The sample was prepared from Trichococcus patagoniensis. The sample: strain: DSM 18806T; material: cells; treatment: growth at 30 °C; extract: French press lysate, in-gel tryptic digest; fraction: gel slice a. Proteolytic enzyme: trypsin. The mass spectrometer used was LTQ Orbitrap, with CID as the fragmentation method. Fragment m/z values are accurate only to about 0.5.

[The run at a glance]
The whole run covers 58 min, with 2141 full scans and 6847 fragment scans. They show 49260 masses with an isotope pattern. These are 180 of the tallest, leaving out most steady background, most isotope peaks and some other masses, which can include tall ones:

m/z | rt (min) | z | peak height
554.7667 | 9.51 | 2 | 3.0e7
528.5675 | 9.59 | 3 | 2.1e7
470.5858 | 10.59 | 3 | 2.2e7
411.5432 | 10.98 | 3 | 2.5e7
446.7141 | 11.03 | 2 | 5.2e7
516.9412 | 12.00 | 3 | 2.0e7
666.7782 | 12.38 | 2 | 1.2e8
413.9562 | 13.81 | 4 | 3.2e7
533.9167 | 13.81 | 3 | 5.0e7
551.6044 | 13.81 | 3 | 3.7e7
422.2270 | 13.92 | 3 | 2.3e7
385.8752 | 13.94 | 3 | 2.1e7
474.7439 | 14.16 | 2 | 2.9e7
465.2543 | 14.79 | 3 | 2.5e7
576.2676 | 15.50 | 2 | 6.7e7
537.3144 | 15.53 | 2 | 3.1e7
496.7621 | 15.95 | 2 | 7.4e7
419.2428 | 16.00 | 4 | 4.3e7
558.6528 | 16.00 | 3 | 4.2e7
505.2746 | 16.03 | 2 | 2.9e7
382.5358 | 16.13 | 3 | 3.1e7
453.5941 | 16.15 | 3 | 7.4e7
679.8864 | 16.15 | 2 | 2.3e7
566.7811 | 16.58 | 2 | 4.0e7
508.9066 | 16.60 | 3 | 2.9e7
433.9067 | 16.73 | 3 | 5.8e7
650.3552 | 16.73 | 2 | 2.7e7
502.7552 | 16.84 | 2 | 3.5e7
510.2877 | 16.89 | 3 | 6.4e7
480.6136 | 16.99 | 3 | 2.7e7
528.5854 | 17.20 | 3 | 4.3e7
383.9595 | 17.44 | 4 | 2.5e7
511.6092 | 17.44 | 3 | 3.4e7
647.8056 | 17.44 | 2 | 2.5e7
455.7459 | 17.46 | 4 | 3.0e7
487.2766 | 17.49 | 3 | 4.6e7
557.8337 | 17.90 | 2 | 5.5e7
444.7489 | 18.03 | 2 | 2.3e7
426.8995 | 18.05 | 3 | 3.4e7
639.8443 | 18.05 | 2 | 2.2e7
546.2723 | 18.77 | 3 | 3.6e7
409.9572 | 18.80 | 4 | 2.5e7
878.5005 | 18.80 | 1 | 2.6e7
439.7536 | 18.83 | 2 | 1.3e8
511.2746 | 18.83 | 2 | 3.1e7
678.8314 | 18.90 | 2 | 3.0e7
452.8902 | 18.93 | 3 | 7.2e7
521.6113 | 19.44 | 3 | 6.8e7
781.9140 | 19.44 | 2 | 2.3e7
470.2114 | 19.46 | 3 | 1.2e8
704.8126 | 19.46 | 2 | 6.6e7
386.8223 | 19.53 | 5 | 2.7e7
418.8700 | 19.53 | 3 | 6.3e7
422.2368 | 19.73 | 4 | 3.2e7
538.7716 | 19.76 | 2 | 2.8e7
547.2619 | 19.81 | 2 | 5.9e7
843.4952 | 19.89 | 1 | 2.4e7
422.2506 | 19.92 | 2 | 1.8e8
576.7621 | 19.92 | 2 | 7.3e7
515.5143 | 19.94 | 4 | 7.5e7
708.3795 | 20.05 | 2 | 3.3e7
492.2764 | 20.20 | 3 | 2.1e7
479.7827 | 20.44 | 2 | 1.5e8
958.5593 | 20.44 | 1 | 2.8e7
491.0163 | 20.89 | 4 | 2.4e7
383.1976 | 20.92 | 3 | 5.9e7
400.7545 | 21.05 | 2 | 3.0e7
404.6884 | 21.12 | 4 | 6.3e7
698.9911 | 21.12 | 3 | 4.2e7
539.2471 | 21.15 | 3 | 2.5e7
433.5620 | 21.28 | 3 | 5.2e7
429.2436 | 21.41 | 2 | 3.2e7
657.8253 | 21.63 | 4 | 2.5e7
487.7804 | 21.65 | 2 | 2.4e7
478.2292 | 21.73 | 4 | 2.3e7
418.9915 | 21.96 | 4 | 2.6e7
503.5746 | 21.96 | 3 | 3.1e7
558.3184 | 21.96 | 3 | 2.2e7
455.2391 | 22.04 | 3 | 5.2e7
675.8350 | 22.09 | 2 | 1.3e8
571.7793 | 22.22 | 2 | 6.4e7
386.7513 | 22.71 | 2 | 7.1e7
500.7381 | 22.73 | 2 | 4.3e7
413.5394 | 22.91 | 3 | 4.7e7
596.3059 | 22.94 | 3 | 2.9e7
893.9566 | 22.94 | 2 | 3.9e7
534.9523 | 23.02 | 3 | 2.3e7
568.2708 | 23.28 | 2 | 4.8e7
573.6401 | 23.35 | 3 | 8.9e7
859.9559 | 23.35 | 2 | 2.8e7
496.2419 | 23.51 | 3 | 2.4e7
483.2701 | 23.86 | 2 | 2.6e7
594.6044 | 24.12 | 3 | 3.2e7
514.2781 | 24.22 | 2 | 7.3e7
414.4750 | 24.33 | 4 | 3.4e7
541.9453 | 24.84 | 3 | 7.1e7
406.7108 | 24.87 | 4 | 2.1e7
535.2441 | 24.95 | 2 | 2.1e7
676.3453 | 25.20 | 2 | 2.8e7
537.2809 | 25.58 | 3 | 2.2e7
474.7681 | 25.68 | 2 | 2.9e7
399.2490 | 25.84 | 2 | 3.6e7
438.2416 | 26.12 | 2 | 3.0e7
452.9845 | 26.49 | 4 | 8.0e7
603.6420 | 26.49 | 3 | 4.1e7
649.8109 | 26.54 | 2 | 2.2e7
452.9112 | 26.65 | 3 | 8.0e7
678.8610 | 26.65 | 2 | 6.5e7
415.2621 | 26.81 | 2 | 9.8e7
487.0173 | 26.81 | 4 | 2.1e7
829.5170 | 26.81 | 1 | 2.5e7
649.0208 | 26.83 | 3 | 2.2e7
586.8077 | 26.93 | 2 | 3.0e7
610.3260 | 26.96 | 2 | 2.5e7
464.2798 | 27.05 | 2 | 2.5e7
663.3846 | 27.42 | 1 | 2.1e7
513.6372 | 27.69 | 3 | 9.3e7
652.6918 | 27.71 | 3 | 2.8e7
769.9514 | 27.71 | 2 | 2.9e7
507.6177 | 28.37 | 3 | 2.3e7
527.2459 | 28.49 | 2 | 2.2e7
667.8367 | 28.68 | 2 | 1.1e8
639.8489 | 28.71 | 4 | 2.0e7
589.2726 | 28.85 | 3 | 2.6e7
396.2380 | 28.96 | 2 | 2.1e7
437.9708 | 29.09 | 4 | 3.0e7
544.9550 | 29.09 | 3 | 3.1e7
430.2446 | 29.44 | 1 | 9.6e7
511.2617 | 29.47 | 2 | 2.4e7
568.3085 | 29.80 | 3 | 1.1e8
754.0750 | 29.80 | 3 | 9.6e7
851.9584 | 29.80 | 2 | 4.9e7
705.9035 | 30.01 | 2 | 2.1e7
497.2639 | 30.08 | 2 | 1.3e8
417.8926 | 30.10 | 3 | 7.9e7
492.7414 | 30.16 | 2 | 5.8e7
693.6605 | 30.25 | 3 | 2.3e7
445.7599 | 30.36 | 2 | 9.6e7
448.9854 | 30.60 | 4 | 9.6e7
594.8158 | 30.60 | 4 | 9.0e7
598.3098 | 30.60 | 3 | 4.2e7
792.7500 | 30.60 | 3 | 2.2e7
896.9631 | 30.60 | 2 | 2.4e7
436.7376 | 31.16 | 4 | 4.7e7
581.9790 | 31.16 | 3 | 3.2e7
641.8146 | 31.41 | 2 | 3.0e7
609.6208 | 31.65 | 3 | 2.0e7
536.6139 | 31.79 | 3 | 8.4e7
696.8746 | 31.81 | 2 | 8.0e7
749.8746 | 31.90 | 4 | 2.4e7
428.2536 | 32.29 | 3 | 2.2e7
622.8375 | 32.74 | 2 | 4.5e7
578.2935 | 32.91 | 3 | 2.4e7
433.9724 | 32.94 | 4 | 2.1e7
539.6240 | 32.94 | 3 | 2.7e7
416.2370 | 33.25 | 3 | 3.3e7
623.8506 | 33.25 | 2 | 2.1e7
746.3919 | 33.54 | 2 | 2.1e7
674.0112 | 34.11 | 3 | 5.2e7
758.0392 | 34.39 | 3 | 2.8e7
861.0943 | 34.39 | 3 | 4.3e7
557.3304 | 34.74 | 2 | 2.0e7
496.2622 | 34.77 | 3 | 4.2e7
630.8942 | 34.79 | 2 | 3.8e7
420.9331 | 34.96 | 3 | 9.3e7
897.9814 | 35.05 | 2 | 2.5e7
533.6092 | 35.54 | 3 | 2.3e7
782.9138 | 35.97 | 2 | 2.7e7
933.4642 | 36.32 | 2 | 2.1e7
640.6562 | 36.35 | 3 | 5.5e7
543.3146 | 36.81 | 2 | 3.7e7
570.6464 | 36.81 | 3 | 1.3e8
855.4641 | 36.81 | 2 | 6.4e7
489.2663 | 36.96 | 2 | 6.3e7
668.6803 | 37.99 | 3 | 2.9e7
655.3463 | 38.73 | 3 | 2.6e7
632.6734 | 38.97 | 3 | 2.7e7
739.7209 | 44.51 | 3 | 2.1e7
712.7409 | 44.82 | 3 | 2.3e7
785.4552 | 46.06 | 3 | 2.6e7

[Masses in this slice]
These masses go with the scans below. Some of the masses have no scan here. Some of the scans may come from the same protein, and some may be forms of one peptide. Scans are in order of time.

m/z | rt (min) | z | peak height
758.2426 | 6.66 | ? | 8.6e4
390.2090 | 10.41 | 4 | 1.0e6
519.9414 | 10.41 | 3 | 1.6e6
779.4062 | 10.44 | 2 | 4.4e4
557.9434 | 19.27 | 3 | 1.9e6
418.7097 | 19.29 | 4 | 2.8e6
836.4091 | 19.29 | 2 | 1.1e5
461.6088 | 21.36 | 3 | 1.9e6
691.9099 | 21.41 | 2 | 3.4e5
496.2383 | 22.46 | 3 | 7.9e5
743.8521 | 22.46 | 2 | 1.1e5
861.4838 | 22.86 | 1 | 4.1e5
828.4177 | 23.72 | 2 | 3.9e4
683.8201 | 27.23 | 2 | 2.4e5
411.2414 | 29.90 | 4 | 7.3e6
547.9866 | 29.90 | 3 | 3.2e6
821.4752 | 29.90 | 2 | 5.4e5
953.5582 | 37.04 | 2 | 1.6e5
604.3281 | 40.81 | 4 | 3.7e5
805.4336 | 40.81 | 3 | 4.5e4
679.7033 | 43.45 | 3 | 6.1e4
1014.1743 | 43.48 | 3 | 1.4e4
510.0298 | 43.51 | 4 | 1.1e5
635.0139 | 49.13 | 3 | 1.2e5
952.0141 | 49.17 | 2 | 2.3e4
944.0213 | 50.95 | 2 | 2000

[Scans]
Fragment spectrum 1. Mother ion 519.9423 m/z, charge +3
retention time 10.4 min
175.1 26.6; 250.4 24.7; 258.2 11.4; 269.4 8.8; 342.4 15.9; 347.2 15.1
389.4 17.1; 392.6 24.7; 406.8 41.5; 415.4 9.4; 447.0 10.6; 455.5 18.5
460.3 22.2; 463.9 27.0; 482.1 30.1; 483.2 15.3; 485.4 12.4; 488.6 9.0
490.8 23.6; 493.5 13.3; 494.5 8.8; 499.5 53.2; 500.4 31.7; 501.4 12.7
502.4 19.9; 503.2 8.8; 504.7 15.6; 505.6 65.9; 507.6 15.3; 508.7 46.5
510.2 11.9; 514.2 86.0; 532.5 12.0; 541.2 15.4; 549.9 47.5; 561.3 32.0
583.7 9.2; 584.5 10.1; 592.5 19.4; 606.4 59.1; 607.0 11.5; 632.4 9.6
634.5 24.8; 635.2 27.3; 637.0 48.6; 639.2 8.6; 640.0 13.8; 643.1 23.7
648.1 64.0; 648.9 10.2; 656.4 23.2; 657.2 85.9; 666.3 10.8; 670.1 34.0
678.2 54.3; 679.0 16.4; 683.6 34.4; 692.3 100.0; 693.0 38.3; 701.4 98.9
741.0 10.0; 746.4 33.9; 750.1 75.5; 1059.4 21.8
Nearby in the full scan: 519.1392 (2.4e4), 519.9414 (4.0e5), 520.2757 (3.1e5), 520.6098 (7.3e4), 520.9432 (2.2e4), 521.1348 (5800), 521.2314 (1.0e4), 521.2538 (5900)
Fragment assignments: 692.3 is b_13++, 701.4 is y_13++, 514.2 is p-H2O+++, 657.2 is b_12++, 606.4 is b_11++, 499.5 is b_9++, 637.0 is y_12++, 549.9 is b_10++, 406.8 is b_7++, 683.6 is b_13-H2O++ or b_6, 746.4 is y_7, 561.3 is y_5, 482.1 is y_9++, 463.9 is b_8++, 175.1 is y_1, 250.4 is b_4++, 460.3 is y_4, 1059.4 is y_10, 342.4 is b_6++, 347.2 is y_3, 258.2 is a_2, 666.3 is b_6-NH3, 632.4 is y_6
Rank 1: REGRPSENATLTAR (99%)
From: Polyribonucleotide nucleotidyltransferase (pnp, A0A2T5IRH4)

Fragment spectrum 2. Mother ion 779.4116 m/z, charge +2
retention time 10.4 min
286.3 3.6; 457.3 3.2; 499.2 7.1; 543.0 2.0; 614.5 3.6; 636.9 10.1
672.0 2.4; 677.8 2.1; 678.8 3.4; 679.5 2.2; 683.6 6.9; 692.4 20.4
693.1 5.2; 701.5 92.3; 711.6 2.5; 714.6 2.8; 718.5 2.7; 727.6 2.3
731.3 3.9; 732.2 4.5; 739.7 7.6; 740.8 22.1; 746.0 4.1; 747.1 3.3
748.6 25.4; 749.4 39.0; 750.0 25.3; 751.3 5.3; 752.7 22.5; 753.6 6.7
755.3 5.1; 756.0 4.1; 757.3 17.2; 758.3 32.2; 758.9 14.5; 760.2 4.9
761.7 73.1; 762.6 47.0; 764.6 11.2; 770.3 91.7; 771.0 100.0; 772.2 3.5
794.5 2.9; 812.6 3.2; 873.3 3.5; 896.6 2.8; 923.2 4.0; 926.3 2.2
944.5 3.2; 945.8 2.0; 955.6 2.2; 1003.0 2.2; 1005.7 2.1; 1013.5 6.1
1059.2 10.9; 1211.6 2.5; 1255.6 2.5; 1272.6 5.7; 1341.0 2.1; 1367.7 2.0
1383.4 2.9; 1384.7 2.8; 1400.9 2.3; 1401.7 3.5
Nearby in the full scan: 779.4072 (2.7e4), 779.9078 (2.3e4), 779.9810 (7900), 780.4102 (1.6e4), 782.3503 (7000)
The same neutral mass as scan 1, at another charge and at about the same time. The peaks in common include that scan's y_10, y_12++ and y_13++.
Fragment assignments: 701.5 is y_13++, 770.3 is p-H2O++, 692.4 is b_13++ or y_13-H2O++, 1059.2 is y_10, 636.9 is y_12++, 499.2 is b_4, 1272.6 is y_12, 286.3 is b_2, 1401.7 is y_13, 944.5 is y_9-H2O, 1255.6 is y_12-NH3, 1211.6 is b_11, 926.3 is b_8
Rank 1: REGRPSENATLTAR (99%)
From: Polyribonucleotide nucleotidyltransferase (pnp, A0A2T5IRH4)

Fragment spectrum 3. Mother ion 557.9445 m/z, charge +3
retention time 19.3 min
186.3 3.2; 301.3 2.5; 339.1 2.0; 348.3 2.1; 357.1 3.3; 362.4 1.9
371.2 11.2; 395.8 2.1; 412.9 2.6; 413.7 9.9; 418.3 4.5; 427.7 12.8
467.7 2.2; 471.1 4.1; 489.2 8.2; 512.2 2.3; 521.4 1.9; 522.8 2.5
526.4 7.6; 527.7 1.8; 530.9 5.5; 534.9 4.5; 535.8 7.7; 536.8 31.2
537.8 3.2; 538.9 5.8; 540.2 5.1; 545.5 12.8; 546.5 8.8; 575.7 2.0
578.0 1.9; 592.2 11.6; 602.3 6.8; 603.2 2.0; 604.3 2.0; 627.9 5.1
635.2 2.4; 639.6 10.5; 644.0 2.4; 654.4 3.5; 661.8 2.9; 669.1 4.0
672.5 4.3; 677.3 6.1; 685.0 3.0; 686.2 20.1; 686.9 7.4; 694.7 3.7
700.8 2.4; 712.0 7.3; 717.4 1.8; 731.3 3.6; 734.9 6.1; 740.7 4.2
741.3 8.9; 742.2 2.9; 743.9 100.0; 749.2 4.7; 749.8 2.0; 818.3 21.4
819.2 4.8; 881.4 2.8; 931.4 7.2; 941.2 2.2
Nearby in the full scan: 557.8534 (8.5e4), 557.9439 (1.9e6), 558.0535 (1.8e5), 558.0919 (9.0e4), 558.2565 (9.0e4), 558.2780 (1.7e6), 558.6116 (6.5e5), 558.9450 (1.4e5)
Fragment assignments: 743.9 is y_13++, 818.3 is y_7, 686.2 is y_12++, 427.7 is b_8++, 592.2 is b_11++, 371.2 is b_7++, 741.3 is b_7, 489.2 is y_4, 535.8 is b_10++, 931.4 is y_8, 602.3 is y_5, 627.9 is b_12++, 819.2 is y_7 M+1, 418.3 is y_3, 731.3 is y_6, 742.2 is b_7 M+1, 604.3 is b_6, 603.2 is y_5 M+1
Rank 1: GKDGM[Oxidation]VHISELANER (99%)
From: Polyribonucleotide nucleotidyltransferase (pnp, A0A2T5IRH4)

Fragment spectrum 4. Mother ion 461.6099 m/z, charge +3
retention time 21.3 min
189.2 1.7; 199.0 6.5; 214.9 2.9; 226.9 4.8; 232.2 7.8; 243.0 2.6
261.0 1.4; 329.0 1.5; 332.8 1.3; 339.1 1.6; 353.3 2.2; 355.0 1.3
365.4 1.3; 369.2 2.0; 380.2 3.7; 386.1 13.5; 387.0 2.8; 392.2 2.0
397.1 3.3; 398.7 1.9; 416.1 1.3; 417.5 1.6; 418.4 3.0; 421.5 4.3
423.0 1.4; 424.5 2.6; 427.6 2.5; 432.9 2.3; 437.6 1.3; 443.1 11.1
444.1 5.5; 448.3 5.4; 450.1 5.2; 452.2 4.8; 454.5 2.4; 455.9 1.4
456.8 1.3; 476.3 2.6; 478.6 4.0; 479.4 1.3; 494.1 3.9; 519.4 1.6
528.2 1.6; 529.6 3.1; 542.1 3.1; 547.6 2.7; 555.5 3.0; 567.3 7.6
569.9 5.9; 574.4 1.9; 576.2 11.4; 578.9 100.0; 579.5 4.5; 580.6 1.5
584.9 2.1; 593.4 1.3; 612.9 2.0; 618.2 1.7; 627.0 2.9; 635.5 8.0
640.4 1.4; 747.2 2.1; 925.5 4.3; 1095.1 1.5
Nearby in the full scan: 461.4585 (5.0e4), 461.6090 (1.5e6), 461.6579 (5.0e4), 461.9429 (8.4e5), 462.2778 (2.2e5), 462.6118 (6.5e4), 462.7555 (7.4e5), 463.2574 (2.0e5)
Fragment assignments: 578.9 is y_10++, 386.1 is y_10+++, 576.2 is b_10++, 635.5 is y_11++, 199.0 is a_2, 226.9 is b_2, 478.6 is y_8++, 542.1 is b_5, 392.2 is b_7++
Rank 1: LITVDKIRPDGR (99%)
From: Polyribonucleotide nucleotidyltransferase (pnp, A0A2T5IRH4)

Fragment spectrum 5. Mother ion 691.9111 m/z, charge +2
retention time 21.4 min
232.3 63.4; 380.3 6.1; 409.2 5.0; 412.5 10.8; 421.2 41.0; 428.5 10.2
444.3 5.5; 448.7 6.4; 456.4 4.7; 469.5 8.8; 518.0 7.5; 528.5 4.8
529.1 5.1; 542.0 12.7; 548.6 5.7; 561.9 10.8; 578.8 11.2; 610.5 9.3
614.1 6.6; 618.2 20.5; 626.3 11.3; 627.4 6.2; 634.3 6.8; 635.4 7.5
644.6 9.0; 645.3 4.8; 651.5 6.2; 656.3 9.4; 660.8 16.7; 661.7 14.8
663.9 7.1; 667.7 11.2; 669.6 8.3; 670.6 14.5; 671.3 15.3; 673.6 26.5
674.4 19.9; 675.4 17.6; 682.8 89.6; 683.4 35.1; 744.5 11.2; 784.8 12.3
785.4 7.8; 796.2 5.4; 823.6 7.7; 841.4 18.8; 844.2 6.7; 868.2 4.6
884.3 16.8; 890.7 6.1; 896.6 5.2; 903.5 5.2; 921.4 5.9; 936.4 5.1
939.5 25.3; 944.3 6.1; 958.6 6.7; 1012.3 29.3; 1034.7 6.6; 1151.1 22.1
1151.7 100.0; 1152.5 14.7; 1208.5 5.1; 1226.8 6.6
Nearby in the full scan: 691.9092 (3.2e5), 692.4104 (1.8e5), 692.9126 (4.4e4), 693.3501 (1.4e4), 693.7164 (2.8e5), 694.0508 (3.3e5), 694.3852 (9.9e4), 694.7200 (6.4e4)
Fragment assignments: 1151.7 is b_10, 682.8 is p-H2O++, 232.3 is y_2, 421.2 is y_7++, 939.5 is b_8, 841.4 is y_7, 1152.5 is b_10 M+1, 670.6 is b_6, 626.3 is y_11-H2O++, 578.8 is y_10++, 823.6 is y_7-H2O, 635.4 is y_11++, 444.3 is y_4, 1208.5 is b_11, 409.2 is b_4-H2O, 528.5 is y_9++
Rank 1: LITVDKIRPDGR (99%)
From: Polyribonucleotide nucleotidyltransferase (pnp, A0A2T5IRH4)

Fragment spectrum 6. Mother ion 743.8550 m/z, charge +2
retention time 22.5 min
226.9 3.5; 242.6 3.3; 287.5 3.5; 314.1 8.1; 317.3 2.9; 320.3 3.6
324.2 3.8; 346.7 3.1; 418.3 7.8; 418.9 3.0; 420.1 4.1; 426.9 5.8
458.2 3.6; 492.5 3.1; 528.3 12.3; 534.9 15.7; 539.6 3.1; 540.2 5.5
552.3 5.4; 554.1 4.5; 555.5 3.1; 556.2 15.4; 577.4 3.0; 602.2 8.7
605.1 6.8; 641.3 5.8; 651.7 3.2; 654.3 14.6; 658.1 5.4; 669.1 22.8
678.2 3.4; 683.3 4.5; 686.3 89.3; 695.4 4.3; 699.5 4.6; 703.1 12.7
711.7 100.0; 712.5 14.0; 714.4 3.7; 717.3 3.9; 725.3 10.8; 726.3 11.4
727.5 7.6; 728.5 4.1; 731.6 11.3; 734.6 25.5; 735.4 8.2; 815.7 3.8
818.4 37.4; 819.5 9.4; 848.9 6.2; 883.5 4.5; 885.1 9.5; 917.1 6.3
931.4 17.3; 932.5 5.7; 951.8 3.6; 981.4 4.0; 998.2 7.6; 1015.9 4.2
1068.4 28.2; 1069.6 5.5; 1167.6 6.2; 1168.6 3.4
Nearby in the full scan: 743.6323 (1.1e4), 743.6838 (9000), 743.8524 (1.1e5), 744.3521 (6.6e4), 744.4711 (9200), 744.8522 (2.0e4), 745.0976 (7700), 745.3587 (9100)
Against scan 3, this peptide measures about 185.12 Da lighter. Recurring here: that scan's y_3, y_5, y_6, y_7, y_8 and y_12++. Shifted by that mass: scan 3's b_7 to 556.2 (b_5 here).
Fragment assignments: 686.3 is y_12++, 818.4 is y_7, 1068.4 is y_9, 734.6 is p-H2O++, 669.1 is b_6, 931.4 is y_8, 534.9 is y_9++, 556.2 is b_5, 528.3 is a_5, 731.6 is y_6, 885.1 is b_8, 819.5 is y_7 M+1, 602.2 is y_5, 418.3 is y_3, 998.2 is b_9, 1167.6 is y_10, 932.5 is y_8 M+1, 1168.6 is y_10 M+1
Rank 1: DGM[Oxidation]VHISELANER (99%)
From: Polyribonucleotide nucleotidyltransferase (pnp, A0A2T5IRH4)

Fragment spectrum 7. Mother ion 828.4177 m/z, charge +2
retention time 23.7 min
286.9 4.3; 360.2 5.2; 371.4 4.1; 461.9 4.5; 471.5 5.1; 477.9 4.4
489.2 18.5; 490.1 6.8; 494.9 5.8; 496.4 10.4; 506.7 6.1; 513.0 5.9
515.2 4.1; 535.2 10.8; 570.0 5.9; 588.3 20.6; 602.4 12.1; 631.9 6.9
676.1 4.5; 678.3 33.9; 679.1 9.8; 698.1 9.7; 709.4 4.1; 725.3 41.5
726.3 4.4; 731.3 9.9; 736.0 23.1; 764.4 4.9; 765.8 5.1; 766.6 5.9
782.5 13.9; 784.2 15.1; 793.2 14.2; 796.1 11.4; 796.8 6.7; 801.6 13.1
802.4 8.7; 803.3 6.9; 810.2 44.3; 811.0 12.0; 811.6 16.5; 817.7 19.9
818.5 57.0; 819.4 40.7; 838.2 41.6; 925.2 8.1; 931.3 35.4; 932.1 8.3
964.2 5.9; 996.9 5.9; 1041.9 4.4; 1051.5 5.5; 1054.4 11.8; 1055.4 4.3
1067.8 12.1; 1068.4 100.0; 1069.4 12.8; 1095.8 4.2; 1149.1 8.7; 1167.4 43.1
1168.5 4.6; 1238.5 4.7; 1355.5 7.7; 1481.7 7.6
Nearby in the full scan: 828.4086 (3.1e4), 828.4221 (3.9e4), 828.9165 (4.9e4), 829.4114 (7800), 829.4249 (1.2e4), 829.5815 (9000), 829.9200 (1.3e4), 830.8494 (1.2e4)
Compared with scan 3, the neutral mass is about 15.99 Da lighter. Recurring here: scan 3's y_5, y_6, y_7 and y_8. Moved by the same mass, divided by the ion's charge: scan 3's b_6 to 588.3, b_7 to 725.3, y_12++ to 678.3, y_13++ to 736.0.
Fragment assignments: 1068.4 is y_9, 818.5 is y_7, 1167.4 is y_10 or b_11, 838.2 is b_8, 725.3 is b_7, 931.3 is y_8, 678.3 is y_12++, 736.0 is y_13++, 588.3 is b_6, 489.2 is y_4 or b_5, 1069.4 is y_9 M+1, 602.4 is y_5, 1054.4 is b_10, 535.2 is y_9++, 731.3 is y_6, 932.1 is y_8 M+1, 925.2 is b_9, 1355.5 is y_12, 1481.7 is b_14, 570.0 is b_6-H2O, 1051.5 is y_9-NH3, 1238.5 is b_12, 726.3 is b_7 M+1, 286.9 is y_2-NH3, 1055.4 is b_10 M+1
Rank 1: GKDGMVHISELANER (99%)
From: Polyribonucleotide nucleotidyltransferase (pnp, A0A2T5IRH4)

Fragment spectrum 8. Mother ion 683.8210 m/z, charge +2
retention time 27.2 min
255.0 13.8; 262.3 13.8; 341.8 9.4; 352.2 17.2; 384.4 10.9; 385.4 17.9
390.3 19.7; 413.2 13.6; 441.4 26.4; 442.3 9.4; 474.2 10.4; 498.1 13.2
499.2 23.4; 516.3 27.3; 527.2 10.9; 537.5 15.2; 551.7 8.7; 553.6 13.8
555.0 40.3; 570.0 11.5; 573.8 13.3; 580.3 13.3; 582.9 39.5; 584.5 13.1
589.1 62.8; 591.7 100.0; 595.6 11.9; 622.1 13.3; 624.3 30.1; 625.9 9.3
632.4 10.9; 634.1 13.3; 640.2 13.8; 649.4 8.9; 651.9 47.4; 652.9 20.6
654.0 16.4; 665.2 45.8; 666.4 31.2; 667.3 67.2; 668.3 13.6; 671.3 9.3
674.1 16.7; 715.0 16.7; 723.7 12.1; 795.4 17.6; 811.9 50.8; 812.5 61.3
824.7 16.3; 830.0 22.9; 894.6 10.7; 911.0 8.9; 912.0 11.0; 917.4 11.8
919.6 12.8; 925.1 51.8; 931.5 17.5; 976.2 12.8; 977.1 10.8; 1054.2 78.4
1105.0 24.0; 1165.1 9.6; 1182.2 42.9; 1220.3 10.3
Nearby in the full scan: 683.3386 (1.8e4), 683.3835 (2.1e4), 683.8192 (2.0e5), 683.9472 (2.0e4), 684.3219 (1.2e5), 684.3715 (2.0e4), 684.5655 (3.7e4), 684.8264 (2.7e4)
Fragment assignments: 591.7 is y_9++, 1054.2 is y_8, 925.1 is y_7, 811.9 is y_6, 651.9 is y_5, 1182.2 is y_9, 555.0 is b_5, 830.0 is b_7, 652.9 is y_5 M+1, 715.0 is b_6, 634.1 is y_5-H2O, 1220.3 is b_10
Rank 1: AIQELC[Carbamidomethyl]DFQDK (99%)
From: Polyribonucleotide nucleotidyltransferase (pnp, A0A2T5IRH4)

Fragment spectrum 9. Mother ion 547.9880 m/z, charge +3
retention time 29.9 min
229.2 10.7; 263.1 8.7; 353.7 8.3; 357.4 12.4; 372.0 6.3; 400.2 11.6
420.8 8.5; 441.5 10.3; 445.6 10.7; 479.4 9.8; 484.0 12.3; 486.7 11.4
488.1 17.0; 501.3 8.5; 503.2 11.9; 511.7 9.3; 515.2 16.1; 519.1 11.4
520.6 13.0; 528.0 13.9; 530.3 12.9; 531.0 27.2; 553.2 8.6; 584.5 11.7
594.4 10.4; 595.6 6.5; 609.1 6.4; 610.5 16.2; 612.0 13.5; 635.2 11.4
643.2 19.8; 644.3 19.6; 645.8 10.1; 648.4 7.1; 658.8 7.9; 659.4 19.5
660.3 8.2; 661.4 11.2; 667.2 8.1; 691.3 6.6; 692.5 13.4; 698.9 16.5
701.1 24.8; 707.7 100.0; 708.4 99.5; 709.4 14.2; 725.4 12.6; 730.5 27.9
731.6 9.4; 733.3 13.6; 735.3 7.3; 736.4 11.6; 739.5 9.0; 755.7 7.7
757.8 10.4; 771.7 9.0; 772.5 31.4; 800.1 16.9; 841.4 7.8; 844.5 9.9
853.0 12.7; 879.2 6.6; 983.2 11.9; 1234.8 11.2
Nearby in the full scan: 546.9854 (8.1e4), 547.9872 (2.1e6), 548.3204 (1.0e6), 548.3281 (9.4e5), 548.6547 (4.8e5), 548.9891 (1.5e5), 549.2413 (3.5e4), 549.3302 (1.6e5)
Fragment assignments: 707.7 is y_13++, 730.5 is y_7, 659.4 is y_6, 698.9 is b_13++ or y_13-H2O++, 515.2 is y_14+++, 400.2 is b_7++, 635.2 is b_12++ or y_12-NH3++, 731.6 is y_7 M+1, 660.3 is y_6 M+1
Rank 1: VKEVEDVLAIGDKVK (99%)
From: Polyribonucleotide nucleotidyltransferase (pnp, A0A2T5IRH4)

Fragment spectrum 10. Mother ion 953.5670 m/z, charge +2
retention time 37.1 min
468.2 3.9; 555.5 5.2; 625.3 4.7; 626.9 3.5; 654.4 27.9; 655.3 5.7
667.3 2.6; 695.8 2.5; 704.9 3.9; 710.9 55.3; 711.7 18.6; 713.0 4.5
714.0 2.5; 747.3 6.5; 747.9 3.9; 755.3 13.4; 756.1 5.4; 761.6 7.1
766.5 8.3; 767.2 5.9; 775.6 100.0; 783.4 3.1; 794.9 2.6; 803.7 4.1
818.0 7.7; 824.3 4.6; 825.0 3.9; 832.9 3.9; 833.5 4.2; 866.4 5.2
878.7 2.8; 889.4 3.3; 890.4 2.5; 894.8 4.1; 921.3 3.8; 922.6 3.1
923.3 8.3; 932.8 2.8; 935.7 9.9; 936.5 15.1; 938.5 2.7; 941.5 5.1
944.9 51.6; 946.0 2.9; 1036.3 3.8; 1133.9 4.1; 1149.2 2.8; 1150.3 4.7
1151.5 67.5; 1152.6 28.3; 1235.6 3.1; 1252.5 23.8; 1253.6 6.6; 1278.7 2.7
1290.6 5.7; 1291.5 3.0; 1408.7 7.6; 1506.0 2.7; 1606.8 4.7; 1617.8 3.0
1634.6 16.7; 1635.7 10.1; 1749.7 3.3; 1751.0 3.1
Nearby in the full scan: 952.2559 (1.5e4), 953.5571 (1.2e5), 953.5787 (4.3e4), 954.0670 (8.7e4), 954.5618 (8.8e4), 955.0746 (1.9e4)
Fragment assignments: 775.6 is y_14++, 1151.5 is y_11, 710.9 is y_13++, 944.9 is p-H2O++, 1152.6 is y_11 M+1, 654.4 is y_6, 1252.5 is b_11, 1634.6 is b_15, 755.3 is b_6, 1635.7 is b_15 M+1, 766.5 is y_7-NH3 or y_14-H2O++, 923.3 is y_9-H2O, 1408.7 is b_13, 1253.6 is b_11 M+1, 655.3 is y_6 M+1, 1290.6 is y_12-NH3, 941.5 is y_9, 468.2 is b_4-H2O, 832.9 is y_15++, 889.4 is y_16++, 1235.6 is b_11-NH3, 783.4 is y_7, 1617.8 is b_15-NH3, 1291.5 is y_12-NH3 M+1
Rank 1: KIDEIRPLASEVGLLPR (99%)
From: Polyribonucleotide nucleotidyltransferase (pnp, A0A2T5IRH4)

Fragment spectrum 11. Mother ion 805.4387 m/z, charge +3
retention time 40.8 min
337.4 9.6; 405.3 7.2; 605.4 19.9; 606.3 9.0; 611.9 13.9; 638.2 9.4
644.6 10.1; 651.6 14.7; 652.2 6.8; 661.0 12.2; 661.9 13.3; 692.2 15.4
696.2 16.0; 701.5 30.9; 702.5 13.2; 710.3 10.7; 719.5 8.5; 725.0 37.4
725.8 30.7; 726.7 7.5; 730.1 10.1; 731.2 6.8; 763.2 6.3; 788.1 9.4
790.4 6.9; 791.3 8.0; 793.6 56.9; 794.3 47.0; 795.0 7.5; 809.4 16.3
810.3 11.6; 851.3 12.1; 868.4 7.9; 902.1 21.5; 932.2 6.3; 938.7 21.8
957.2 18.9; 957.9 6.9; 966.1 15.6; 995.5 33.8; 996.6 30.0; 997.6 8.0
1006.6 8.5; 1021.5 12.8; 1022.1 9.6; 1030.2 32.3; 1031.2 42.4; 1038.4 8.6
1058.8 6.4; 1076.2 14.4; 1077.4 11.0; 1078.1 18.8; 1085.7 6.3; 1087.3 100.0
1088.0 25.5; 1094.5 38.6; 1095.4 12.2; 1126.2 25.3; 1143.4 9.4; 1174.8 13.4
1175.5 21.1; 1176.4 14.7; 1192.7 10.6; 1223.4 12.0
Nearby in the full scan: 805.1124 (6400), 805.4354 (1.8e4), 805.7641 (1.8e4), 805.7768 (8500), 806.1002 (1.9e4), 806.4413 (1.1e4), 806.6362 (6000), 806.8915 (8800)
Fragment assignments: 1087.3 is y_19++, 794.3 is y_14++, 1094.5 is y_10, 725.0 is y_19+++, 995.5 is y_9, 1030.2 is y_18++, 701.5 is b_12-H2O++, 938.7 is y_8, 809.4 is y_7, 696.2 is y_6, 966.1 is y_17++, 611.9 is y_11++, 661.0 is b_11++, 1095.4 is y_10 M+1, 710.3 is b_12++, 1192.7 is b_10, 1143.4 is y_20++, 791.3 is y_7-H2O, 405.3 is y_7++
Rank 1: QIIEELTHEVKVGEIYEGTVK (99%)
From: Polyribonucleotide nucleotidyltransferase (pnp, A0A2T5IRH4)

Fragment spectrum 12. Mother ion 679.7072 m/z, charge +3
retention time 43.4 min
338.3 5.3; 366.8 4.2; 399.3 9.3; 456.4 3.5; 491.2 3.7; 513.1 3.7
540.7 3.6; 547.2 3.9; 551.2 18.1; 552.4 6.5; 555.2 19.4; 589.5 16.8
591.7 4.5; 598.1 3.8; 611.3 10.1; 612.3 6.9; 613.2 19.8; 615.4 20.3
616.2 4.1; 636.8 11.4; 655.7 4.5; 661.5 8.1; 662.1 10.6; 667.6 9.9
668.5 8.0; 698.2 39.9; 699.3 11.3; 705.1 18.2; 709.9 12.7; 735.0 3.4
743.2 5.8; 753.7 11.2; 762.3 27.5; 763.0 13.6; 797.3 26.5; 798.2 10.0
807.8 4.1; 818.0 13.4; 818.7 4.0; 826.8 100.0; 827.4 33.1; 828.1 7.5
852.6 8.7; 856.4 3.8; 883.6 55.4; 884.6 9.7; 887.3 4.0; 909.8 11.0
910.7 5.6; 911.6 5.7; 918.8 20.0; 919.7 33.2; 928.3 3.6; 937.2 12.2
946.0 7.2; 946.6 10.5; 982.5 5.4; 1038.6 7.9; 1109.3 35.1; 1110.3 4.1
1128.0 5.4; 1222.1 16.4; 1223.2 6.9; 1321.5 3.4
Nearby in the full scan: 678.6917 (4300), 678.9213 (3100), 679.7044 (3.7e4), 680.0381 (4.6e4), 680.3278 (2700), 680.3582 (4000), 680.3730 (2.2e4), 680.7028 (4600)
Fragment assignments: 826.8 is y_14++, 883.6 is y_15++, 698.2 is y_5, 762.3 is y_13++, 797.3 is y_6, 918.8 is y_16++, 613.2 is y_16+++, 555.2 is b_11-H2O++, 705.1 is y_12++, 551.2 is y_4, 589.5 is y_15+++, 937.2 is b_17-H2O++ or b_17-NH3++, 636.8 is y_17+++, 699.3 is y_5 M+1, 909.8 is y_16-H2O++, 611.3 is b_6-H2O, 798.2 is y_6 M+1, 399.3 is y_6++, 661.5 is b_13-H2O++, 552.4 is y_4 M+1, 856.4 is b_8, 491.2 is y_8++, 1321.5 is b_13-H2O
Rank 1: EAAIEDVKAEAIVFFKEK (99%)
From: Polyribonucleotide nucleotidyltransferase (pnp, A0A2T5IRH4)

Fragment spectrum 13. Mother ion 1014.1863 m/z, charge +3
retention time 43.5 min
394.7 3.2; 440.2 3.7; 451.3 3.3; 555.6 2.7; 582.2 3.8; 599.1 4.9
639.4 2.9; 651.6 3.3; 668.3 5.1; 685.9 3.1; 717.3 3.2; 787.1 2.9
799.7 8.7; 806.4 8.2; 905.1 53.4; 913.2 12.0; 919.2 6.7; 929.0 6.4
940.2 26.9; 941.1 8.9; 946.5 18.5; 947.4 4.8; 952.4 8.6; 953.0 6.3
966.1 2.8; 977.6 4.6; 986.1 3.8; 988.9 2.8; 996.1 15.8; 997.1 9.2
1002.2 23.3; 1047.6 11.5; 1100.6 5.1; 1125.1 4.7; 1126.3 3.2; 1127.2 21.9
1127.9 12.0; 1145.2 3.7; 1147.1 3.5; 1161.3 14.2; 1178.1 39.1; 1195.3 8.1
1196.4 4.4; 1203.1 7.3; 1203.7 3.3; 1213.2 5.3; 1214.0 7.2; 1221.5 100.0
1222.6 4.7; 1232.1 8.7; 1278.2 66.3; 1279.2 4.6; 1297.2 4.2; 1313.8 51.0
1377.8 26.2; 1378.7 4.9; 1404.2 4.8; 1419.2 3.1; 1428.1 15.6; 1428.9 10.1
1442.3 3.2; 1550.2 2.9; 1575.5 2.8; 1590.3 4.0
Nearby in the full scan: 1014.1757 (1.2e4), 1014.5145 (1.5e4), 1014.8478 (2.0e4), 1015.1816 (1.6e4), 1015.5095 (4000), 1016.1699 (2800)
Fragment assignments: 1221.5 is y_23++, 1278.2 is y_24++, 905.1 is y_17++, 1313.8 is y_25++, 1178.1 is y_22++, 940.2 is y_18++, 1377.8 is y_26++, 1127.2 is y_21++, 1428.1 is y_27++, 1161.3 is b_11, 1047.6 is y_20++, 799.7 is y_15++, 952.4 is y_27+++, 1203.1 is b_23++, 668.3 is b_7-H2O, 599.1 is b_6, 1404.2 is b_27++, 1297.2 is b_25++, 787.1 is b_8
Rank 1: GQTQALSTC[Carbamidomethyl]TLAPLGEHQIIDGLGMVDSK (99%)
From: Polyribonucleotide nucleotidyltransferase (pnp, A0A2T5IRH4)

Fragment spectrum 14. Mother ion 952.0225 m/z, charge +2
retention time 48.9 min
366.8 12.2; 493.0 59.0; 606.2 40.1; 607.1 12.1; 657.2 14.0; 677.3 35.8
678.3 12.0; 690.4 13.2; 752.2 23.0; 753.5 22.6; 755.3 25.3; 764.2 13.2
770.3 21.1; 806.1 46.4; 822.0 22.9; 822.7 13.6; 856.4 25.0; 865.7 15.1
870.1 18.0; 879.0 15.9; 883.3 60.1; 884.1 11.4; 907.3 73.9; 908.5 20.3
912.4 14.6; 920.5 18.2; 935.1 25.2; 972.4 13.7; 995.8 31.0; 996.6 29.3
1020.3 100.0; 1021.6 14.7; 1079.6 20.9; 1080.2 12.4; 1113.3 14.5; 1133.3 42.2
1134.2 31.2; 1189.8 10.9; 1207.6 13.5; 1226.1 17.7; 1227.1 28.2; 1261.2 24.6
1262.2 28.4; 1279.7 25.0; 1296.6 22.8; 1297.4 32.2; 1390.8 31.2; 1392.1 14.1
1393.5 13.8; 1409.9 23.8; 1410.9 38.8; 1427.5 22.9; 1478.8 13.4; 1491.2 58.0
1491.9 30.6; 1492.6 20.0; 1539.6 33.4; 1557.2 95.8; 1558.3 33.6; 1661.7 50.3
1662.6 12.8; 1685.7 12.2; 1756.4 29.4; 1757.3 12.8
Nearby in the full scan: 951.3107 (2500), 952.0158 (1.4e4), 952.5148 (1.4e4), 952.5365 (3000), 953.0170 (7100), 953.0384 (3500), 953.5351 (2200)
Fragment assignments: 1020.3 is y_9, 907.3 is y_8, 883.3 is b_8, 493.0 is y_4, 1661.7 is y_15, 806.1 is y_7, 1133.3 is y_10, 606.2 is y_5, 1410.9 is b_13, 677.3 is y_6, 1539.6 is b_14-H2O, 1297.4 is b_12, 1134.2 is y_10 M+1, 1390.8 is y_12, 1491.9 is y_13, 996.6 is b_9, 752.2 is b_7-H2O, 770.3 is b_7, 1079.6 is b_10-H2O, 1393.5 is b_13-NH3, 1662.6 is y_15 M+1, 1685.7 is b_15, 607.1 is y_5 M+1, 678.3 is y_6 M+1
Rank 1: IQGITEQILTEALM[Oxidation]QAK (99%)
From: Polyribonucleotide nucleotidyltransferase (pnp, A0A2T5IRH4)

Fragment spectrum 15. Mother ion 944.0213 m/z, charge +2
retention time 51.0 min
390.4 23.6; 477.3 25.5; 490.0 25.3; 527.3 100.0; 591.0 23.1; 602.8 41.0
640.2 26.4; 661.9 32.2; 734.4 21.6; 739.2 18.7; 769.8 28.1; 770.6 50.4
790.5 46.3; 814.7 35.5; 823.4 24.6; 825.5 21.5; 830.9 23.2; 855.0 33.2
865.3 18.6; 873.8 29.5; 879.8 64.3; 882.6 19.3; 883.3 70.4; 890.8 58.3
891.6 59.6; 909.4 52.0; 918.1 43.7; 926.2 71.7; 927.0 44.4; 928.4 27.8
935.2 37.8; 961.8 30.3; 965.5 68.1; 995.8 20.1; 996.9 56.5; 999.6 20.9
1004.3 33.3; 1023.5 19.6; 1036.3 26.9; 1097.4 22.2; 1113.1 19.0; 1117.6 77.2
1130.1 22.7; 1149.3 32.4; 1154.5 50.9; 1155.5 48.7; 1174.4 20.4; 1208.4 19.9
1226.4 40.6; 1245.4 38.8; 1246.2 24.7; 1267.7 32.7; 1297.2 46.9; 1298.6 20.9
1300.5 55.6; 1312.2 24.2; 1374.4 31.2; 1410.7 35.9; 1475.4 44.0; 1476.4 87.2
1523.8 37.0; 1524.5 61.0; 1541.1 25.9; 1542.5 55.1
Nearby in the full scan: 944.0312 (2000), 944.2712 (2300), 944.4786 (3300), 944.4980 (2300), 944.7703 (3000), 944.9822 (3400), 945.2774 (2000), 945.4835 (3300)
Compared with scan 14, this peptide measures about 16.00 Da lighter. Recurring here: that scan's b_7, b_8 and b_13. Shifted by that mass: scan 14's y_4 to 477.3, y_7 to 790.5, y_8 to 891.6, y_9 to 1004.3, y_10 to 1117.6.
Fragment assignments: 1117.6 is y_10, 883.3 is b_8, 891.6 is y_8, 770.6 is b_7, 790.5 is y_7, 1475.4 is y_13, 1226.4 is b_11, 1245.4 is y_11, 935.2 is p-H2O++, 1523.8 is b_14-H2O, 1410.7 is b_13, 1004.3 is y_9, 477.3 is y_4, 1246.2 is y_11 M+1, 823.4 is y_15++, 1097.4 is b_10, 865.3 is b_8-H2O
Rank 1: IQGITEQILTEALMQAK (99%)
From: Polyribonucleotide nucleotidyltransferase (pnp, A0A2T5IRH4)

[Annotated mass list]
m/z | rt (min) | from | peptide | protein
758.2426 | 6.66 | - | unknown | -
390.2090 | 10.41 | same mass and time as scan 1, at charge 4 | REGRPSENATLTAR | pnp
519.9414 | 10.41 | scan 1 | REGRPSENATLTAR | pnp
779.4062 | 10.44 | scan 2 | REGRPSENATLTAR | pnp
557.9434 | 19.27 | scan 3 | GKDGM[Oxidation]VHISELANER | pnp
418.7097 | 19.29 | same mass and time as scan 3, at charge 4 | GKDGM[Oxidation]VHISELANER | pnp
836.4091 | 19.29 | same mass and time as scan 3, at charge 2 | GKDGM[Oxidation]VHISELANER | pnp
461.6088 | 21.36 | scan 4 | LITVDKIRPDGR | pnp
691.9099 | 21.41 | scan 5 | LITVDKIRPDGR | pnp
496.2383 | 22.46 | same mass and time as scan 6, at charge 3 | DGM[Oxidation]VHISELANER | pnp
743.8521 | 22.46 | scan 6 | DGM[Oxidation]VHISELANER | pnp
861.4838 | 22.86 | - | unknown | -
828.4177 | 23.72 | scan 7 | GKDGMVHISELANER | pnp
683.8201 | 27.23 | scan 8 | AIQELC[Carbamidomethyl]DFQDK | pnp
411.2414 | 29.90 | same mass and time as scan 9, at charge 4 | VKEVEDVLAIGDKVK | pnp
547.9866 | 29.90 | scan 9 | VKEVEDVLAIGDKVK | pnp
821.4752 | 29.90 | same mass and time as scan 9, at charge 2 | VKEVEDVLAIGDKVK | pnp
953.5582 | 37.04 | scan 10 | KIDEIRPLASEVGLLPR | pnp
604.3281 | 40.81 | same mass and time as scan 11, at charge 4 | QIIEELTHEVKVGEIYEGTVK | pnp
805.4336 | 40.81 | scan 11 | QIIEELTHEVKVGEIYEGTVK | pnp
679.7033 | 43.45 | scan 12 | EAAIEDVKAEAIVFFKEK | pnp
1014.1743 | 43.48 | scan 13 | GQTQALSTC[Carbamidomethyl]TLAPLGEHQIIDGLGMVDSK | pnp
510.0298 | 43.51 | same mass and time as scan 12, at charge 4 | EAAIEDVKAEAIVFFKEK | pnp
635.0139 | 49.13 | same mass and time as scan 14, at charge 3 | IQGITEQILTEALM[Oxidation]QAK | pnp
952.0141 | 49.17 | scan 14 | IQGITEQILTEALM[Oxidation]QAK | pnp
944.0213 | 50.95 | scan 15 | IQGITEQILTEALMQAK | pnp

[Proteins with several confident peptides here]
- Scans 1, 2, 3, 4, 5, 6, 7, 8, 9, 10, 11, 12, 13, 14 and 15: 11 peptides of Polyribonucleotide nucleotidyltransferase (pnp, A0A2T5IRH4). These scans cover residues 79-92, 210-220, 266-283, 312-340, 350-378, 515-531, 614-634 and 648-677 of its 702 residues.